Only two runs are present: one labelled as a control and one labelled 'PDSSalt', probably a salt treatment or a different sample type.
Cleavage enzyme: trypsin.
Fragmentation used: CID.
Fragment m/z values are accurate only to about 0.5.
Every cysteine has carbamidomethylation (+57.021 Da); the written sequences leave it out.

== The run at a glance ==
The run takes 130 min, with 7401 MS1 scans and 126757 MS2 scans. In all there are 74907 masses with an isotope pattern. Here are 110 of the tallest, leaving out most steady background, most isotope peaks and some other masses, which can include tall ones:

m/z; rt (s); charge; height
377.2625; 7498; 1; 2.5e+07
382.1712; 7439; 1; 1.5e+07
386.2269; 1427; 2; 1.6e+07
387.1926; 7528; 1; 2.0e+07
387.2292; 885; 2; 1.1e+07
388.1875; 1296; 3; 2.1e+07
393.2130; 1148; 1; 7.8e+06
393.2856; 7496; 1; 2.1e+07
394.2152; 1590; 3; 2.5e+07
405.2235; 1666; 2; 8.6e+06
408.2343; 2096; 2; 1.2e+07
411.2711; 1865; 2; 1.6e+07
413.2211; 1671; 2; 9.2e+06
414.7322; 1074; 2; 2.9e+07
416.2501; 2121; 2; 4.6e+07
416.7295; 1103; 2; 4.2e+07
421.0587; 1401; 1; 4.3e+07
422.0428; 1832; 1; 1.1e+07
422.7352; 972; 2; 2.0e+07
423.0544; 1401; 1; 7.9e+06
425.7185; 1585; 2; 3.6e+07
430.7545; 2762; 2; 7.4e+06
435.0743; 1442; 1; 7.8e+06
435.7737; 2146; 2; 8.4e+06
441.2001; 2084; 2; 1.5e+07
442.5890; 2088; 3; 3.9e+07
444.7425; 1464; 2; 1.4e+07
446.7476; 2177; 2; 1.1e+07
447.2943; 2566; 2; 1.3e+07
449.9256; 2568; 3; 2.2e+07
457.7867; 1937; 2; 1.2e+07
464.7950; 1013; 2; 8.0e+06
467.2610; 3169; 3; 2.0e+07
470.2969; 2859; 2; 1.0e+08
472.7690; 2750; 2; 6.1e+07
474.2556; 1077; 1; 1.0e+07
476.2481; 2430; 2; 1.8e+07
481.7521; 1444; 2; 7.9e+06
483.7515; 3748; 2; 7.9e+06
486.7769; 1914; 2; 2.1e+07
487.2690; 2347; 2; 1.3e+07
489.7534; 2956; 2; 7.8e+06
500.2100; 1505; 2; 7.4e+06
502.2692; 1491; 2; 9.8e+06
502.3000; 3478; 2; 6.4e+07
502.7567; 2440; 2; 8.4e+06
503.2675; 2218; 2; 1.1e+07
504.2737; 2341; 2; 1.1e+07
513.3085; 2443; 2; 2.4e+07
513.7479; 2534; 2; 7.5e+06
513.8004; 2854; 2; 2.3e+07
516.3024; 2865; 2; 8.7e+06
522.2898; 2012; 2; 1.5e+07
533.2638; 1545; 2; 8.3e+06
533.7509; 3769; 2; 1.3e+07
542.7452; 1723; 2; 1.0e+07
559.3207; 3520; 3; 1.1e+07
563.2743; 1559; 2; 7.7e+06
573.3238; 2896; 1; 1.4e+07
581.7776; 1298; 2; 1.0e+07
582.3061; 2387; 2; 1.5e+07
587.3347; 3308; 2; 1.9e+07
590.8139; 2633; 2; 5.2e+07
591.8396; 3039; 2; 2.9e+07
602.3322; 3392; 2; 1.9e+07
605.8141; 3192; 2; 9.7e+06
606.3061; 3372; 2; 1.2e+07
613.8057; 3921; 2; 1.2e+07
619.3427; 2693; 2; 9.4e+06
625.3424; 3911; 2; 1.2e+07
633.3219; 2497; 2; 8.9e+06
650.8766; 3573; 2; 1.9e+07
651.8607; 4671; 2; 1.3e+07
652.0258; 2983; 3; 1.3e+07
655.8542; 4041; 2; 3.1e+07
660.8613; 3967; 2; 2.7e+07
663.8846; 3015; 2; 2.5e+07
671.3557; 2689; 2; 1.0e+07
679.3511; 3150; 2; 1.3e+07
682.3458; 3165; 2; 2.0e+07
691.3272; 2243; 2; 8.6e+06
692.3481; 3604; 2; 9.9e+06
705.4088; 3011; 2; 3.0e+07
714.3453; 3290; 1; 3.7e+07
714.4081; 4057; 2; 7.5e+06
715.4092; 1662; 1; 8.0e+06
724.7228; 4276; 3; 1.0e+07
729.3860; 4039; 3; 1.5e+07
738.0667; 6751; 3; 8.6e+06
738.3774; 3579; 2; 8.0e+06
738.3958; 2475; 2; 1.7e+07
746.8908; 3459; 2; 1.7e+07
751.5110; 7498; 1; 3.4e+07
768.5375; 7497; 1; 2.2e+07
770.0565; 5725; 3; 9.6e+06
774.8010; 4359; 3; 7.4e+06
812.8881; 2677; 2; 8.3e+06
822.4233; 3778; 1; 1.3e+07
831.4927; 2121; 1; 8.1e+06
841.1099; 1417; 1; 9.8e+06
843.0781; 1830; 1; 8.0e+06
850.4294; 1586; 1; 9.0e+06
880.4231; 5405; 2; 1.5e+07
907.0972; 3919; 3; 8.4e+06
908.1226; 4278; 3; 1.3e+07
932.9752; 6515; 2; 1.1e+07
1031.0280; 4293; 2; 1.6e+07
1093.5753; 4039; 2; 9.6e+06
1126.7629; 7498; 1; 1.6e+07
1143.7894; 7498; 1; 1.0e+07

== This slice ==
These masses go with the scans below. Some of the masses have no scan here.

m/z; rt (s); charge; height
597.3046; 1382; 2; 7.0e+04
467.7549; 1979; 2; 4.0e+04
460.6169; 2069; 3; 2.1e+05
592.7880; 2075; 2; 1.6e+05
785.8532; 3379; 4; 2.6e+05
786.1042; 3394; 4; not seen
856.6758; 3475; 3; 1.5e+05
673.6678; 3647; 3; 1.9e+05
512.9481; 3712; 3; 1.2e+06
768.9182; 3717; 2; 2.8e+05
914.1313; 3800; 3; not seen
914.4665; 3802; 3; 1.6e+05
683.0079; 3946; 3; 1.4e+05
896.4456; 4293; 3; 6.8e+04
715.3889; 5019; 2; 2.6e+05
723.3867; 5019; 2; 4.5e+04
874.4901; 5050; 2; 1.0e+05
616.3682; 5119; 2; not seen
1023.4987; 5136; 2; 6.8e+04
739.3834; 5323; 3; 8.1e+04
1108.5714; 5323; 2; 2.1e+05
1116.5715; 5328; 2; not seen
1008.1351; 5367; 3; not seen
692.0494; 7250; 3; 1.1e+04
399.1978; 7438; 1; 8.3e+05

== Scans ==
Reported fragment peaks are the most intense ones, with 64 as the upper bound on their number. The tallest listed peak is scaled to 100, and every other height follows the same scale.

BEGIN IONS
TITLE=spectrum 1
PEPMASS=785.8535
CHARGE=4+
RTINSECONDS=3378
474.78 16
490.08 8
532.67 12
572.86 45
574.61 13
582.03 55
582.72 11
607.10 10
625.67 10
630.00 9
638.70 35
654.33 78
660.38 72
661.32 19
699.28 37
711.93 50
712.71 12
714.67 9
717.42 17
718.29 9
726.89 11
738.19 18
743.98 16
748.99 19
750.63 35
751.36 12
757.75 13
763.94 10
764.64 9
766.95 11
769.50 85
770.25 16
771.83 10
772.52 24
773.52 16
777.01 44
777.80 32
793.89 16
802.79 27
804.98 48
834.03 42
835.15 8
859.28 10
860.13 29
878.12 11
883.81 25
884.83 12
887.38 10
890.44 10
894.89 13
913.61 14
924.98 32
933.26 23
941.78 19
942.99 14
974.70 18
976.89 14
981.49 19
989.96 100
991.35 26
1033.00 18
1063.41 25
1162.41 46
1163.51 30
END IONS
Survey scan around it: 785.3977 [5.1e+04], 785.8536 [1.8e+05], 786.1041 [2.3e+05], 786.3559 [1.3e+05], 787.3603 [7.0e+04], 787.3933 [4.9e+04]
Fragment annotation:
989.96: y19++
769.50: y14++
660.38: y19+++
582.03: b11++
804.98: y15++
1162.41: b11+
1163.51: b11+ isotope
860.13: b17++
991.35: b9+
941.78: y18++
1033.00: b21++
751.36: y6+
766.95: b15++
890.44: b8+
Call: DDRPYADGTGNPDTGADFGAAPDIDHLNPR
Confidence: very strong, 99%

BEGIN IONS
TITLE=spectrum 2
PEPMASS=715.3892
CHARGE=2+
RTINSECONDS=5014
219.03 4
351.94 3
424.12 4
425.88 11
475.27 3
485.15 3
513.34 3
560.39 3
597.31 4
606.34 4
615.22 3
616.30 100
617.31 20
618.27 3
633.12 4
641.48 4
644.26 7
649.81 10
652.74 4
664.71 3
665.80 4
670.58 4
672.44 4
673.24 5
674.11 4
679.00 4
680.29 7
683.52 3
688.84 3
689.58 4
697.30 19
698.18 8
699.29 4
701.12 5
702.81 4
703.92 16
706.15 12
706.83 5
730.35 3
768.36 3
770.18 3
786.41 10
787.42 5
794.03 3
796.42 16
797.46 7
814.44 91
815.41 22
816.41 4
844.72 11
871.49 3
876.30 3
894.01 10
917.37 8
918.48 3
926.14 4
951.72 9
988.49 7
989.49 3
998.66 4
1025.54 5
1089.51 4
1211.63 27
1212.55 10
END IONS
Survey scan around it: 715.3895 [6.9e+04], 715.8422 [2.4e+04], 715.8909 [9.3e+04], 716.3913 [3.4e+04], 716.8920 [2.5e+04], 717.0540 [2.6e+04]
Fragment annotation:
616.30: y6+
814.44: b9+
1211.63: b13+
815.41: b9+ isotope
617.31: y6+ isotope
796.42: b9-H2O+
706.15: parent-H2O++
1212.55: b13+ isotope
786.41: y8+
917.37: y9+
644.26: b7+
797.46: b9-H2O+ isotope
988.49: y10+
787.42: y8+ isotope
1025.54: b11+
219.03: y2+
1089.51: y11+
989.49: y10+ isotope
768.36: y8-H2O+
513.34: b6+
918.48: y9+ isotope
Call: GLGLTAMGIPNSVSI
Confidence: very strong, 99%

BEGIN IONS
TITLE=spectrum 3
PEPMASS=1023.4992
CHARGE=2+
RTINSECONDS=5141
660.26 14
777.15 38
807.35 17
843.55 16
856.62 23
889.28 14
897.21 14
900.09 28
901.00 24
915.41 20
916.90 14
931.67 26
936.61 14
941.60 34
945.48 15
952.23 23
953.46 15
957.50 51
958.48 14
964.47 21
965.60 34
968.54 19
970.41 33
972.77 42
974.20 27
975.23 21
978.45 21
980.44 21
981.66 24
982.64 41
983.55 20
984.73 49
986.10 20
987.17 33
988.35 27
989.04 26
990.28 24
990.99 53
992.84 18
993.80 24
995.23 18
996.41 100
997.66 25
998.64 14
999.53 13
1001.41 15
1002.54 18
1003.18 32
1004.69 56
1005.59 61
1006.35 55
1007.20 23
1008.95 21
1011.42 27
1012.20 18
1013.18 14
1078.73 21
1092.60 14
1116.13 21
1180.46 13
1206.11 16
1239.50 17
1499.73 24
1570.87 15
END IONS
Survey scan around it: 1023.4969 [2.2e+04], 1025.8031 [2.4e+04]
Fragment annotation:
1499.73: b15+
1078.73: y11+
968.54: b10+
1239.50: b13+
807.35: y8+
1570.87: b16+
660.26: y7+
Call: ALYGGTGNYASALFLAAANSN
Confidence: weak, 50%

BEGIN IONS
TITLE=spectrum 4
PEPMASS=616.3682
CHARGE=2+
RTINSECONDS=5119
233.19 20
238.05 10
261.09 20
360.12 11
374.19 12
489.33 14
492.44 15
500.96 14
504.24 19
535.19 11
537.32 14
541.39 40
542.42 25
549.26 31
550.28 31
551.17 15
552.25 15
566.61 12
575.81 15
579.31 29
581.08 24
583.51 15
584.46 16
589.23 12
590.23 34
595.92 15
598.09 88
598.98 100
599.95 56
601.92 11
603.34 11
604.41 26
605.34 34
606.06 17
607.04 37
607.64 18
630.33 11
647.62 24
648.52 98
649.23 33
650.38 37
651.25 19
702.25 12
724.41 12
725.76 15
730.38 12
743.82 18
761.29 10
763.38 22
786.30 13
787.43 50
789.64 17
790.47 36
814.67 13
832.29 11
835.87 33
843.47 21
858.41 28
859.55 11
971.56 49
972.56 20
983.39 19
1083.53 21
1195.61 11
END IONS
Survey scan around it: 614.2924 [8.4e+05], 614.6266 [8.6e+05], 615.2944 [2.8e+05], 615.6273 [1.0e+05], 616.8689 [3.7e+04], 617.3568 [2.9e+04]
Fragment annotation:
787.43: y7+
971.56: y9+
607.04: parent-H2O++
858.41: y8+
843.47: b8+
233.19: a2+
261.09: b2+
504.24: y4+
374.19: b3+
730.38: y6+
859.55: y8+ isotope
Call: LFLAGILDELK
Confidence: very strong, 99%

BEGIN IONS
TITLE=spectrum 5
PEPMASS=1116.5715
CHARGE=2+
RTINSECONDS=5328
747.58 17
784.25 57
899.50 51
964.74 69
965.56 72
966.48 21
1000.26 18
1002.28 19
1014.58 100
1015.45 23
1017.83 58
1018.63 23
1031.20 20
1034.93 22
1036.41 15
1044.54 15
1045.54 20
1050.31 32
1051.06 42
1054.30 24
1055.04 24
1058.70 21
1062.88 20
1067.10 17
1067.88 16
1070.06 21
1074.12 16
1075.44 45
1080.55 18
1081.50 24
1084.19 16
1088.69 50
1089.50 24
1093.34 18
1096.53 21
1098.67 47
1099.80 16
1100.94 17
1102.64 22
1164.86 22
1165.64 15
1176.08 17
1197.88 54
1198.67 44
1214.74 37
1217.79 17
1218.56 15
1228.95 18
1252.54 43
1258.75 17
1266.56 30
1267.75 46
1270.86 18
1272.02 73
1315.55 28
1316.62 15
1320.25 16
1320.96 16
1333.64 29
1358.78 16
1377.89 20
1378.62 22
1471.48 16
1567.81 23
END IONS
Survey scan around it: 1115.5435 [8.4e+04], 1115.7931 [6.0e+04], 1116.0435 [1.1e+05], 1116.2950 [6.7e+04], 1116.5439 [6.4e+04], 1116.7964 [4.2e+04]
Fragment annotation:
1014.58: y10+
899.50: y9+
1214.74: y12+
1333.64: b12+
1315.55: b12-H2O+ or y13+
1015.45: y10+ isotope
Call: LDELGEM(+15.99)ITSLDPGDSIVIAK
Confidence: strong, 90%

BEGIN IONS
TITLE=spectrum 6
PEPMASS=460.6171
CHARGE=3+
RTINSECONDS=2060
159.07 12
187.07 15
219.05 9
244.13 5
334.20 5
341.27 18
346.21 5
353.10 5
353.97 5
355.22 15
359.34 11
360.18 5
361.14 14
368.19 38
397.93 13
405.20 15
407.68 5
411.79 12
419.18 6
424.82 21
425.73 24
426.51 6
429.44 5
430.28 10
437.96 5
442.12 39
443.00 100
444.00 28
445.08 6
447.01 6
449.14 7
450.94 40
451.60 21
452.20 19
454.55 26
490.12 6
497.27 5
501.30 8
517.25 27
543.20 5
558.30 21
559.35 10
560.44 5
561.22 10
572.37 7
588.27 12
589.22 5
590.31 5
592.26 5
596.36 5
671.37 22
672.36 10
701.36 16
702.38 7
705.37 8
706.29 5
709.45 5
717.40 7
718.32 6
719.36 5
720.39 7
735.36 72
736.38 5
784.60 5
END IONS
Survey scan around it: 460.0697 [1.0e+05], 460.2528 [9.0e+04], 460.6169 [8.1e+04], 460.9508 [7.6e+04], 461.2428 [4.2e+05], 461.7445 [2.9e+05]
Fragment annotation:
442.12: y8++
671.37: y6+
558.30: y5+
355.22: b6++
411.79: b7++
672.36: y6+ isotope
559.35: y5+ isotope
596.36: b5+
244.13: y2+
497.27: b4+
784.60: y7+
709.45: b6+
Call: RKPDVLINLSPK
Confidence: very strong, 99%

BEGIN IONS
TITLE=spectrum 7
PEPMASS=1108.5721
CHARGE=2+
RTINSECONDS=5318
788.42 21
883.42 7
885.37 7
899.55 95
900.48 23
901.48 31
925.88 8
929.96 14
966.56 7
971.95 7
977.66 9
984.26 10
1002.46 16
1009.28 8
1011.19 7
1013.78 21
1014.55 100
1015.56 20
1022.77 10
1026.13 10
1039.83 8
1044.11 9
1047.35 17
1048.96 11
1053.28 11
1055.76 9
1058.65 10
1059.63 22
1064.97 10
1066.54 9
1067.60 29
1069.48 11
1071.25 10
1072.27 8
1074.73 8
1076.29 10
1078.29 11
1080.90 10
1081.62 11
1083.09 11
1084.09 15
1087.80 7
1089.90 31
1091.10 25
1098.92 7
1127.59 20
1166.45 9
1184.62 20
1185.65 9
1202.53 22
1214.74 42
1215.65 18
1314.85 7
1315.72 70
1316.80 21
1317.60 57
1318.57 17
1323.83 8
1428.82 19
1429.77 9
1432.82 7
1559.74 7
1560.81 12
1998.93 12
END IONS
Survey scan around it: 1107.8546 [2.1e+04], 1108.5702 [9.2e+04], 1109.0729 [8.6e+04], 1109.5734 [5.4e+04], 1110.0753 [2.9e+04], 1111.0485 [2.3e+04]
Against scan 5, this peptide measures about 16.00 Da lighter. Recurring here: scan 5's y9+, y10+ and y12+. Moved by the same mass: scan 5's b12+ to 1317.60.
Fragment annotation:
1014.55: y10+
899.55: y9+
1315.72: y13+
1317.60: b12+
1214.74: y12+
901.48: b8+
900.48: y9+ isotope
1202.53: b11+
1316.80: y13+ isotope
788.42: b7+
1127.59: y11+
1184.62: b11-H2O+
1015.56: y10+ isotope
1428.82: y14+
1215.65: y12+ isotope
1318.57: b12+ isotope
1002.46: b9+
929.96: y18++
1998.93: b19+
1429.77: y14+ isotope
1185.65: b11-H2O+ isotope
1559.74: y15+
883.42: b8-H2O+
Call: LDELGEMITSLDPGDSIVIAK
Confidence: strong, 90%

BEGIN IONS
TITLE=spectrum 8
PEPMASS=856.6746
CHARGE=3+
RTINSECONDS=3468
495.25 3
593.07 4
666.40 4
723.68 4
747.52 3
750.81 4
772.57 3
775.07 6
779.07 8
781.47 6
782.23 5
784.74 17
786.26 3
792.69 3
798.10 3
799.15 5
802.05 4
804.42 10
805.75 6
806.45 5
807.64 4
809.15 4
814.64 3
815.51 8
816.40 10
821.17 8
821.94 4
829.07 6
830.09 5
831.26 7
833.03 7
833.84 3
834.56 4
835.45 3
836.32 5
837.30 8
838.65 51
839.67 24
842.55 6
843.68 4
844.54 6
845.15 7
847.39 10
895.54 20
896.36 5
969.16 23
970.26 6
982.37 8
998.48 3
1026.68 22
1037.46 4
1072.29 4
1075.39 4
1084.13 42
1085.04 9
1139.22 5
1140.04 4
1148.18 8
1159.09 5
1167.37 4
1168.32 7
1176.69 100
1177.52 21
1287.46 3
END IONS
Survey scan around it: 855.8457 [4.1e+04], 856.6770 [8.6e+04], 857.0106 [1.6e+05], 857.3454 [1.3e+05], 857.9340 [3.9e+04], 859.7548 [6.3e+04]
Fragment annotation:
1176.69: y20++
838.65: y14++
1084.13: y18++
969.16: y16++ or y8+
1026.68: y17++
895.54: y15++
784.74: y20+++
1148.18: y19++
781.47: y13++
836.32: y7-H2O+
666.40: y11++
1037.46: b18++
495.25: y4+
Call: SEGQDDFLDDDFSKDEDDYANK
Confidence: very strong, 99%

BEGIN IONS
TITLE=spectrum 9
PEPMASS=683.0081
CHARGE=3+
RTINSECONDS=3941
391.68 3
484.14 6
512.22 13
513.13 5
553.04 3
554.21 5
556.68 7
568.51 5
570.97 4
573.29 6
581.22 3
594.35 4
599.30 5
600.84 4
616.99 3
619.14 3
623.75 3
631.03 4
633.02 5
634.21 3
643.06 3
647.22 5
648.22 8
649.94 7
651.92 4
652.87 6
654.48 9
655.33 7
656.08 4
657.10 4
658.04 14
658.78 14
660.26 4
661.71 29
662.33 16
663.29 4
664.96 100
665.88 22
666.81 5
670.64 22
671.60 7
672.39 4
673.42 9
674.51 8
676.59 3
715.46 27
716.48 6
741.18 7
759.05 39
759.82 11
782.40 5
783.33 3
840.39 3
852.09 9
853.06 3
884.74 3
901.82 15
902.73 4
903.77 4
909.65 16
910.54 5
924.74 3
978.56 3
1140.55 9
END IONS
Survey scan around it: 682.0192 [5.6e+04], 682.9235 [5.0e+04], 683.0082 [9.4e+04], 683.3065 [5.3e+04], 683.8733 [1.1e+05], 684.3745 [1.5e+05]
Fragment annotation:
664.96: y11++
759.05: y13++
715.46: y12++
909.65: y15++
512.22: b4-H2O+
852.09: y14++
633.02: b11++
513.13: b4-H2O+ isotope
782.40: y6+
978.56: y8+
Call: EVDWSTPPRPVPEFFSR via the M+1 peak
Confidence: very strong, 99%

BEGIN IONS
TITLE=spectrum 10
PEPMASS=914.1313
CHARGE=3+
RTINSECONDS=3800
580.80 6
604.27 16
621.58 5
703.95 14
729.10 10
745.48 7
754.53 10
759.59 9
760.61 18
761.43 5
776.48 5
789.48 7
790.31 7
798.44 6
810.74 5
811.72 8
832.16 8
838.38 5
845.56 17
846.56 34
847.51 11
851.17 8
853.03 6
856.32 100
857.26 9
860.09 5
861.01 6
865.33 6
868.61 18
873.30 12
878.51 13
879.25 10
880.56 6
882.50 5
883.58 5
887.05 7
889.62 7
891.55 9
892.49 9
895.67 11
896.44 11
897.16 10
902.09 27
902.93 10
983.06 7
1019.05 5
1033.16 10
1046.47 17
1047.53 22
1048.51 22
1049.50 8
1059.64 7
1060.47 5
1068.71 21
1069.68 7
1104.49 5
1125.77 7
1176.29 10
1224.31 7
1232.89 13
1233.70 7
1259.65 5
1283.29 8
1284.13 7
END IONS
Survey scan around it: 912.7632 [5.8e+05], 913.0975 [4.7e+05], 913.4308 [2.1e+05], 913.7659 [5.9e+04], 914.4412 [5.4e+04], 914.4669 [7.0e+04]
Fragment annotation:
1068.71: b21++
868.61: b17++
604.27: y5+
703.95: b14++
1232.89: b24++
1033.16: b20++
1176.29: b23++
754.53: b15++
891.55: y8+
1283.29: b25++ or y25-H2O++
1125.77: b22++
580.80: b12++
776.48: y7+
1259.65: b13+
Call: RANASQYGLAAGVFTNNLDTANTLTR via the M+1 peak
Confidence: very strong, 98%

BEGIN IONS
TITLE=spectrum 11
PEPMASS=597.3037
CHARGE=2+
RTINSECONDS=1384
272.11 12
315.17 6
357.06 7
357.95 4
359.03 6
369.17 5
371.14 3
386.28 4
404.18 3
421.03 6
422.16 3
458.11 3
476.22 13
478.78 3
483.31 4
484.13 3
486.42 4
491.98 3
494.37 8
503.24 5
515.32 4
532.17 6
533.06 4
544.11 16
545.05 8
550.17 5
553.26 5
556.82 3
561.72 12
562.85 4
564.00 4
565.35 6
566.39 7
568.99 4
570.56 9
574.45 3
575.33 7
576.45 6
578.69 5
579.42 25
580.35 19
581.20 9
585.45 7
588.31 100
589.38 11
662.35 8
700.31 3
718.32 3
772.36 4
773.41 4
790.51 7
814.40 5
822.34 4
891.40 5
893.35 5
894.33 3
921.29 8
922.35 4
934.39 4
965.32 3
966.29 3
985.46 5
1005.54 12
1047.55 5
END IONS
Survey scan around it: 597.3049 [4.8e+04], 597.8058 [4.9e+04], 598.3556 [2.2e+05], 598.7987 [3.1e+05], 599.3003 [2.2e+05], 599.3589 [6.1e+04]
Fragment annotation:
588.31: parent-H2O++
476.22: y4+
1005.54: y9+
662.35: y6+
575.33: y5+
790.51: y7+
532.17: b5+
1047.55: b10+
891.40: y8+
934.39: b9+
772.36: y7-H2O+
404.18: b4+
700.31: b7-H2O+
718.32: b7+
Call: STNTQSVSELK
Confidence: very strong, 99%

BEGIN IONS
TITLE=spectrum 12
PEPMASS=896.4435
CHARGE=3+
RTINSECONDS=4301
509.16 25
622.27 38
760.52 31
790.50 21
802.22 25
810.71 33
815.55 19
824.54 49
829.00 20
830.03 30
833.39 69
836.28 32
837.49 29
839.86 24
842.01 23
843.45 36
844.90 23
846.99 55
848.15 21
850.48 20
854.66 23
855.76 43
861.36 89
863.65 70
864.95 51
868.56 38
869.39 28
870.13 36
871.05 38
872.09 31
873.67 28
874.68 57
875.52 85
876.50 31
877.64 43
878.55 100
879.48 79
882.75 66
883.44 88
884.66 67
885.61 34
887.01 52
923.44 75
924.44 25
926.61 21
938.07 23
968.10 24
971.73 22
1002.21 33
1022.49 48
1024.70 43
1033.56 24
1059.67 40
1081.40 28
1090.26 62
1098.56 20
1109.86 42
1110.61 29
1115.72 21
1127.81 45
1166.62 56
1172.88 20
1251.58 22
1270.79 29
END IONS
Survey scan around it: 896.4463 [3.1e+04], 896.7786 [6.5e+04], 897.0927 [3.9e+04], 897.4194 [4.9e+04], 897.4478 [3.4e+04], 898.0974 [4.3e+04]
Fragment annotation:
883.44: b17++
923.44: y8+
833.39: b16++
1090.26: b21++
1022.49: y9+
622.27: y5+
836.28: y7+
509.16: y4+
924.44: y8+ isotope
968.10: b19-H2O++
1033.56: b20++
1251.58: y11+
1115.72: y20++
926.61: b18++
Call: ASLGEDALVHSLNETQVSTLICDSK
Confidence: strong, 90%

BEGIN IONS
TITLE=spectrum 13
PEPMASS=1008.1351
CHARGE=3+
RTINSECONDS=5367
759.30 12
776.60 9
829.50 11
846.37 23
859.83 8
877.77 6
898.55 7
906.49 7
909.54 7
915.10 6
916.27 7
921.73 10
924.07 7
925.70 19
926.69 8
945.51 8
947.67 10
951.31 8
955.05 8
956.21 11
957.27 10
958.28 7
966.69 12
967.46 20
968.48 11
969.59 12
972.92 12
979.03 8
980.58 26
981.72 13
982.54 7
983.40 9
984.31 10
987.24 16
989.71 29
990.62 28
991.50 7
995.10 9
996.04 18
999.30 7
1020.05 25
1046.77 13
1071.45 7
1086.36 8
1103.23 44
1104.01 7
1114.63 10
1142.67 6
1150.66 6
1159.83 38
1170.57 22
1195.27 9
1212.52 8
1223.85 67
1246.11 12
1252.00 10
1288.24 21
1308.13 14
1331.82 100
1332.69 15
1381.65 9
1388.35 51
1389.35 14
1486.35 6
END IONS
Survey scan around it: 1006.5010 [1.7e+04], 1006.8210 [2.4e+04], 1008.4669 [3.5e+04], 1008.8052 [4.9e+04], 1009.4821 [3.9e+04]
Fragment annotation:
1331.82: y24++
1223.85: y22++
1388.35: y25++
1103.23: y19++
1159.83: y20++
1288.24: y23++
1046.77: y18++
1195.27: y21++
983.40: y8+
Call: SCISEGAIIEDTLLMGADYYETEADKK
Confidence: very strong, 99%

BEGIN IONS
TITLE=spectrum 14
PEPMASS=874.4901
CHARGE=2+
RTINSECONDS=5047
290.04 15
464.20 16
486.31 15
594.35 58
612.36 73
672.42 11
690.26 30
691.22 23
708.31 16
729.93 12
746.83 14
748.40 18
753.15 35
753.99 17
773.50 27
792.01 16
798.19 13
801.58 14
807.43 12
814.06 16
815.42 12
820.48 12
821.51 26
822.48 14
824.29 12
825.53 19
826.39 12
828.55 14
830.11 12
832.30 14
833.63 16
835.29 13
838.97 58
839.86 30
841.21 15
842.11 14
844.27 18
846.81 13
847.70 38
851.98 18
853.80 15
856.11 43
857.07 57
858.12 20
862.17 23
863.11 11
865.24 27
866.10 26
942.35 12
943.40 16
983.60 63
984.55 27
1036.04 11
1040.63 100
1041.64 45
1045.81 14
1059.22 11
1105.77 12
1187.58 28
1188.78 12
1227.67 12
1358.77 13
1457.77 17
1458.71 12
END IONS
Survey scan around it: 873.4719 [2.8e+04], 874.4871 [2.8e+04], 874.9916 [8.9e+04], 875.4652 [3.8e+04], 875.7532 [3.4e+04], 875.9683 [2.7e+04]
Fragment annotation:
1040.63: y10+
983.60: y9+
594.35: y11++
1041.64: y10+ isotope
690.26: b6-H2O+
1187.58: y11+
984.55: y9+ isotope
773.50: y7+
748.40: b7-NH3+
1457.77: b14-NH3+
708.31: b6+
486.31: y4+
1358.77: y13+
1458.71: b14-NH3+ isotope
1188.78: y11+ isotope
672.42: y6+
Call: ELFGNFGPITSVIVVR
Confidence: very strong, 99%

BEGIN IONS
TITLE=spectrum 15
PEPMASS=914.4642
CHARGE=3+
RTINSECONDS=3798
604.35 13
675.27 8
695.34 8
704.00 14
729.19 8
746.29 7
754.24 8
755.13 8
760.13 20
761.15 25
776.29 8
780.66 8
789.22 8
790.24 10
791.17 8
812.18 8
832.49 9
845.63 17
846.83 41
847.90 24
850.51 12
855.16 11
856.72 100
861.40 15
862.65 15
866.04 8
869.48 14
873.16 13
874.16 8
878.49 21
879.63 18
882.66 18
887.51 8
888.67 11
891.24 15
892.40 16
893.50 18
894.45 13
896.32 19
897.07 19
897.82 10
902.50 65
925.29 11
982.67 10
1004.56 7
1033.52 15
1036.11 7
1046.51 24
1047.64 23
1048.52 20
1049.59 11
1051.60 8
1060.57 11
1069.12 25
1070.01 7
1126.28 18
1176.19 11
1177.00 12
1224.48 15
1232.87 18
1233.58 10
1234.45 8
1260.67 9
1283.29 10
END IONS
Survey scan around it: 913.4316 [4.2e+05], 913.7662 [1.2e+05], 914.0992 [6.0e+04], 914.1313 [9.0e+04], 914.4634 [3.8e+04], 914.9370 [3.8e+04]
Fragment annotation:
1069.12: b21++
1126.28: b22++
1033.52: b20++
704.00: b14++
604.35: y5+
855.16: y16++
1233.58: y11+
675.27: y6+
1234.45: y11+ isotope
812.18: b16++
776.29: y7+
754.24: b15++
1004.56: y9+
Call: RANASQYGLAAGVFTN(+0.98)NLDTANTLTR via the M+1 peak
Confidence: weak, 40%
Also possible: RANASQYGLAAGVFTNN(+0.98)LDTANTLTR via the M+1 peak - very weak, 20%; RAN(+0.98)ASQYGLAAGVFTNNLDTANTLTR via the M+1 peak - very weak, 20%; RANASQYGLAAGVFTNNLDTANTLTR via the M+2 peak - very weak, 10%
The 1 Da shift has two readings: isotope or deamidation.

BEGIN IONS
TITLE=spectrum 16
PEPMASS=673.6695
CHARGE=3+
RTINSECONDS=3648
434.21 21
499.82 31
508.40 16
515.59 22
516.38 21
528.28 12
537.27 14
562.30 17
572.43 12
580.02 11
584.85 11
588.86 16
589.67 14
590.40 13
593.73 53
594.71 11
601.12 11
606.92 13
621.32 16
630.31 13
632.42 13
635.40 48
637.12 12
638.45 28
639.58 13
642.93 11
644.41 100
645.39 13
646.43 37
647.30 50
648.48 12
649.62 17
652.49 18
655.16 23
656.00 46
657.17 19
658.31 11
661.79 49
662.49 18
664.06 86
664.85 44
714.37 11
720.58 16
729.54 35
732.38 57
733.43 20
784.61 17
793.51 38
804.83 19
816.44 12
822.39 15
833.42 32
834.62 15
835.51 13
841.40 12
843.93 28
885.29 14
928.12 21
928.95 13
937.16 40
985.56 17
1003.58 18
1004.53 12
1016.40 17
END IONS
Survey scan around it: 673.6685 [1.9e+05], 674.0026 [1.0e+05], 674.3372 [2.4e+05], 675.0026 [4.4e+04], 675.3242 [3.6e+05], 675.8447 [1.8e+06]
Fragment annotation:
644.41: b14++
732.38: y6+
593.73: b13++
635.40: y19+++ or b14-H2O++
937.16: b19++
793.51: b17++
729.54: b16++
833.42: y7+
843.93: b18++
434.21: y3+
733.43: y6+ isotope
1003.58: y9+
1016.40: b11+
985.56: y9-H2O+
562.30: y4+
537.27: b12++
1004.53: y9+ isotope
Call: N(+0.98)GYHGGSAGTIGLTGLQTWK
Confidence: moderate, 70%

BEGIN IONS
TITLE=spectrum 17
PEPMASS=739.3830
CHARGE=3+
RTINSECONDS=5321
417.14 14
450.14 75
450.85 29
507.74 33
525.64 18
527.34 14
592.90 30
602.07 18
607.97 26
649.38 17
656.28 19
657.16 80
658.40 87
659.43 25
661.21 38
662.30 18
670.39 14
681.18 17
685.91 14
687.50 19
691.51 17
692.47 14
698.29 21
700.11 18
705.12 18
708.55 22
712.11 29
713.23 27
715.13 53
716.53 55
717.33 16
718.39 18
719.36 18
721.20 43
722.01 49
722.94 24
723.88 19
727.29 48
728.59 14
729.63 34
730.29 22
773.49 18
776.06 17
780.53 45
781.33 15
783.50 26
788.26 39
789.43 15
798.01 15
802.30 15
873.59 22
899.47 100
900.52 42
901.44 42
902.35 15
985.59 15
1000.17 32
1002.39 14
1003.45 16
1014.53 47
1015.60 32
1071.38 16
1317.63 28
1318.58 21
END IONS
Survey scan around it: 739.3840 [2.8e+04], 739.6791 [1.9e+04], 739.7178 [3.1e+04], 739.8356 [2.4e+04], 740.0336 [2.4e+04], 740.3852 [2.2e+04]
Same neutral mass as scan 7, at another charge and at about the same time. Recurring here: that scan's b7+, b9+, b12+, y9+ and y10+.
Fragment annotation:
899.47: y9+
658.40: y13++
657.16: b6+
715.13: y14++
727.29: b14-H2O++
1014.53: y10+
780.53: y15++
900.52: y9+ isotope
788.26: b7+
507.74: y10++
1015.60: y10+ isotope
1000.17: b19++
592.90: b11-H2O++
1317.63: b12+
607.97: y12++
873.59: y17++
1318.58: b12+ isotope
602.07: b11++
789.43: b7+ isotope
802.30: y8+
985.59: y19-H2O++
1002.39: b9+
Call: LDELGEMITSLDPGDSIVIAK
Confidence: strong, 90%

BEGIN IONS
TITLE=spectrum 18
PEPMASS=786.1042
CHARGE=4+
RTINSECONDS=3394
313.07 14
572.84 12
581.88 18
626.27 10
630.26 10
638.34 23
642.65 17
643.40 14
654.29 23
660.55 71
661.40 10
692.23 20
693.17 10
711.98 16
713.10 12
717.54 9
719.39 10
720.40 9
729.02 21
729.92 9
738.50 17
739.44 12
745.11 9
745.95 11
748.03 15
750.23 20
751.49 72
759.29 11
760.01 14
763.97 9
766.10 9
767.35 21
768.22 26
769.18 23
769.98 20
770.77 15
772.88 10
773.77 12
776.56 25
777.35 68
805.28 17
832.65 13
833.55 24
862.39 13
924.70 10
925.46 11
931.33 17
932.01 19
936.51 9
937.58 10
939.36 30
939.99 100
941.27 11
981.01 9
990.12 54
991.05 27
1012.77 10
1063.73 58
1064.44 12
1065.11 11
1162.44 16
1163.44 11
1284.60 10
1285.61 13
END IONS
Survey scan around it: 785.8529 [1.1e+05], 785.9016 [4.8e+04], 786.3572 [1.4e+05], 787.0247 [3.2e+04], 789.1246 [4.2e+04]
Fragment annotation:
751.49: y6+
660.55: y19+++
990.12: y19++
833.55: y16++ or b7+
581.88: b11++
738.50: b14++
805.28: y15++
1162.44: b11+
1163.44: b11+ isotope
630.26: b5-NH3+ or b12++
Call: DDRPYADGTGNPDTGADFGAAPDIDHLNPR via the M+1 peak
Confidence: strong, 90%

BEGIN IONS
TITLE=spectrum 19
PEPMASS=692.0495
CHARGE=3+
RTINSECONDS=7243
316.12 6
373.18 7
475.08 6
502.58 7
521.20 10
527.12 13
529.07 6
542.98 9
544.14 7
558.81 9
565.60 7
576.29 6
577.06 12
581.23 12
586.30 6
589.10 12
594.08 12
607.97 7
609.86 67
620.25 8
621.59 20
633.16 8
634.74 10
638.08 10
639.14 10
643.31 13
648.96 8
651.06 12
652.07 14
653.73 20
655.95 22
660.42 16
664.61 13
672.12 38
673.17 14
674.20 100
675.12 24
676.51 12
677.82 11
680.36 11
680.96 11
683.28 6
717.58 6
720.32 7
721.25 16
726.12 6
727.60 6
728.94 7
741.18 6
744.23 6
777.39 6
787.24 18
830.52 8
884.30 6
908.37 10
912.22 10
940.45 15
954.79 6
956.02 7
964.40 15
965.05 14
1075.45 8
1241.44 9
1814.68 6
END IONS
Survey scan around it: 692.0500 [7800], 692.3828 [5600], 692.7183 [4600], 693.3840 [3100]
Fragment annotation:
621.59: b12++
787.24: b15++
940.45: b9+
964.40: b18++
577.06: b11-H2O++
677.82: b13++
908.37: b17++
521.20: b10++
558.81: y10-H2O++
1241.44: b12+
720.32: y6+
373.18: y3+
Call: VVEADLVTLTEALMSELLK
Confidence: strong, 90%

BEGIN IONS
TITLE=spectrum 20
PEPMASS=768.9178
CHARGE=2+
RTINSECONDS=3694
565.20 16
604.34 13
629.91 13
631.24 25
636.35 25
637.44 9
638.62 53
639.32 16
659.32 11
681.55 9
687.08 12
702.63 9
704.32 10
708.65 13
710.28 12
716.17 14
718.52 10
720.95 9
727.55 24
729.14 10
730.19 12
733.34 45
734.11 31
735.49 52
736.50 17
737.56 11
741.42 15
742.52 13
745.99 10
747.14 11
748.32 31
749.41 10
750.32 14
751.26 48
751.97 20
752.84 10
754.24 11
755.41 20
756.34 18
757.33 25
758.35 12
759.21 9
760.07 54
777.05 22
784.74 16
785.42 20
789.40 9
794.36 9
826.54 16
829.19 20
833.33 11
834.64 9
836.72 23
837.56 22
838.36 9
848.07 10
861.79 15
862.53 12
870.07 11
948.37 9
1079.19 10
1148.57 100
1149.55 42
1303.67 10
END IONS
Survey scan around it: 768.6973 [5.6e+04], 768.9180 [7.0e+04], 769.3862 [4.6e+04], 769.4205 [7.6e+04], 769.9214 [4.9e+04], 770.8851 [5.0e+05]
Fragment annotation:
1148.57: y10+
760.07: parent-H2O++
1149.55: y10+ isotope
748.32: b6+
749.41: b6+ isotope
1303.67: b11+
789.40: y7+
Call: LFKPFDELVVDSK
Confidence: strong, 90%

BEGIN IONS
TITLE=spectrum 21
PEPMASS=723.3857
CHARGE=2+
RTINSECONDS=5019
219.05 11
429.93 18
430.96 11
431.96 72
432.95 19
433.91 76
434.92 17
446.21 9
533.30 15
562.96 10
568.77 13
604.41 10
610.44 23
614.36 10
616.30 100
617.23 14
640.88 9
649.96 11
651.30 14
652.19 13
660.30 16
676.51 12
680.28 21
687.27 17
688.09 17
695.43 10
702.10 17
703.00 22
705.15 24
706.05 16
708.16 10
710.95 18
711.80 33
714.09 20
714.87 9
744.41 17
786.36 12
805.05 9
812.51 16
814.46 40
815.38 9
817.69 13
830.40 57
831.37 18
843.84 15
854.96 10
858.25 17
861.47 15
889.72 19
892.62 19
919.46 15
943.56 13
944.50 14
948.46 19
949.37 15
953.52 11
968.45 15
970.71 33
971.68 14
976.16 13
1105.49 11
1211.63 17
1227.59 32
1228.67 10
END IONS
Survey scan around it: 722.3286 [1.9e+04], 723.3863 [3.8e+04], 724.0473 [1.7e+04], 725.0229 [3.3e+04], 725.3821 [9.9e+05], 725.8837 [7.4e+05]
Against scan 2, this peptide measures about 15.99 Da heavier. Recurring here: scan 2's y2+, y6+ and y8+. Shifted by that mass: scan 2's b7+ to 660.30, b9+ to 830.40, b13+ to 1227.59, y11+ to 1105.49.
Fragment annotation:
616.30: y6+
830.40: b9+
1227.59: b13+
831.37: b9+ isotope
660.30: b7+
812.51: b9-H2O+
617.23: y6+ isotope
786.36: y8+
1105.49: y11+
219.05: y2+
1228.67: b13+ isotope
Call: GLGLTAM(+15.99)GIPNSVSI
Confidence: strong, 90%

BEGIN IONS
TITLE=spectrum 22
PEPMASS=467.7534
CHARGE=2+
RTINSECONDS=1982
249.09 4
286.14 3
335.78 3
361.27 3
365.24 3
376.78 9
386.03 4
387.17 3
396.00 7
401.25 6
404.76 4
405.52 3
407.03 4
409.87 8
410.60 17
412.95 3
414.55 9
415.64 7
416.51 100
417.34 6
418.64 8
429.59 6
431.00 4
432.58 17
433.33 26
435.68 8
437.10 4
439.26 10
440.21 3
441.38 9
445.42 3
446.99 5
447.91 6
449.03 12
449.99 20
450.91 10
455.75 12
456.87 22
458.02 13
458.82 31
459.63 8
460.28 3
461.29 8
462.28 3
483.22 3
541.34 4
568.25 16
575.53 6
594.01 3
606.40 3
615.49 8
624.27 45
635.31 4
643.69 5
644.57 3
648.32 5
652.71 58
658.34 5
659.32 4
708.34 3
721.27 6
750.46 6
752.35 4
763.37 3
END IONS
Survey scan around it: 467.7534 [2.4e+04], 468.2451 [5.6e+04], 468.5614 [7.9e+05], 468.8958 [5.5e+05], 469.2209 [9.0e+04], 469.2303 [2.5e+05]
Fragment annotation: -
Call: none found

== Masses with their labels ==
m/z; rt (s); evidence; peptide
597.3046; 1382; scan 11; STNTQSVSELK
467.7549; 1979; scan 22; no label
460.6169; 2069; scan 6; RKPDVLINLSPK
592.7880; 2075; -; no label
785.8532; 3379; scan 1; DDRPYADGTGNPDTGADFGAAPDIDHLNPR
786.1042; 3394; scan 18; DDRPYADGTGNPDTGADFGAAPDIDHLNPR via the M+1 peak
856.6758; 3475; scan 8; SEGQDDFLDDDFSKDEDDYANK
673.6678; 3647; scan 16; N(+0.98)GYHGGSAGTIGLTGLQTWK (uncertain)
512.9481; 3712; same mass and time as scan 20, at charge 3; LFKPFDELVVDSK
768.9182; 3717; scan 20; LFKPFDELVVDSK
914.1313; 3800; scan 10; RANASQYGLAAGVFTNNLDTANTLTR via the M+1 peak
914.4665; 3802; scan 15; RANASQYGLAAGVFTN(+0.98)NLDTANTLTR via the M+1 peak (uncertain)
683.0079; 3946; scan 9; EVDWSTPPRPVPEFFSR via the M+1 peak
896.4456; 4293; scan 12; ASLGEDALVHSLNETQVSTLICDSK
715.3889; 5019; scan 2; GLGLTAMGIPNSVSI
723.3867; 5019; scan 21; GLGLTAM(+15.99)GIPNSVSI
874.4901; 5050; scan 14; ELFGNFGPITSVIVVR
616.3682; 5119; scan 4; LFLAGILDELK
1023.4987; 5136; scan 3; ALYGGTGNYASALFLAAANSN (only a guess)
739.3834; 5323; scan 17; LDELGEMITSLDPGDSIVIAK
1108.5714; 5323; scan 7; LDELGEMITSLDPGDSIVIAK
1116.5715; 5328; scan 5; LDELGEM(+15.99)ITSLDPGDSIVIAK
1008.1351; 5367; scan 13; SCISEGAIIEDTLLMGADYYETEADKK
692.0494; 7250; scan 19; VVEADLVTLTEALMSELLK
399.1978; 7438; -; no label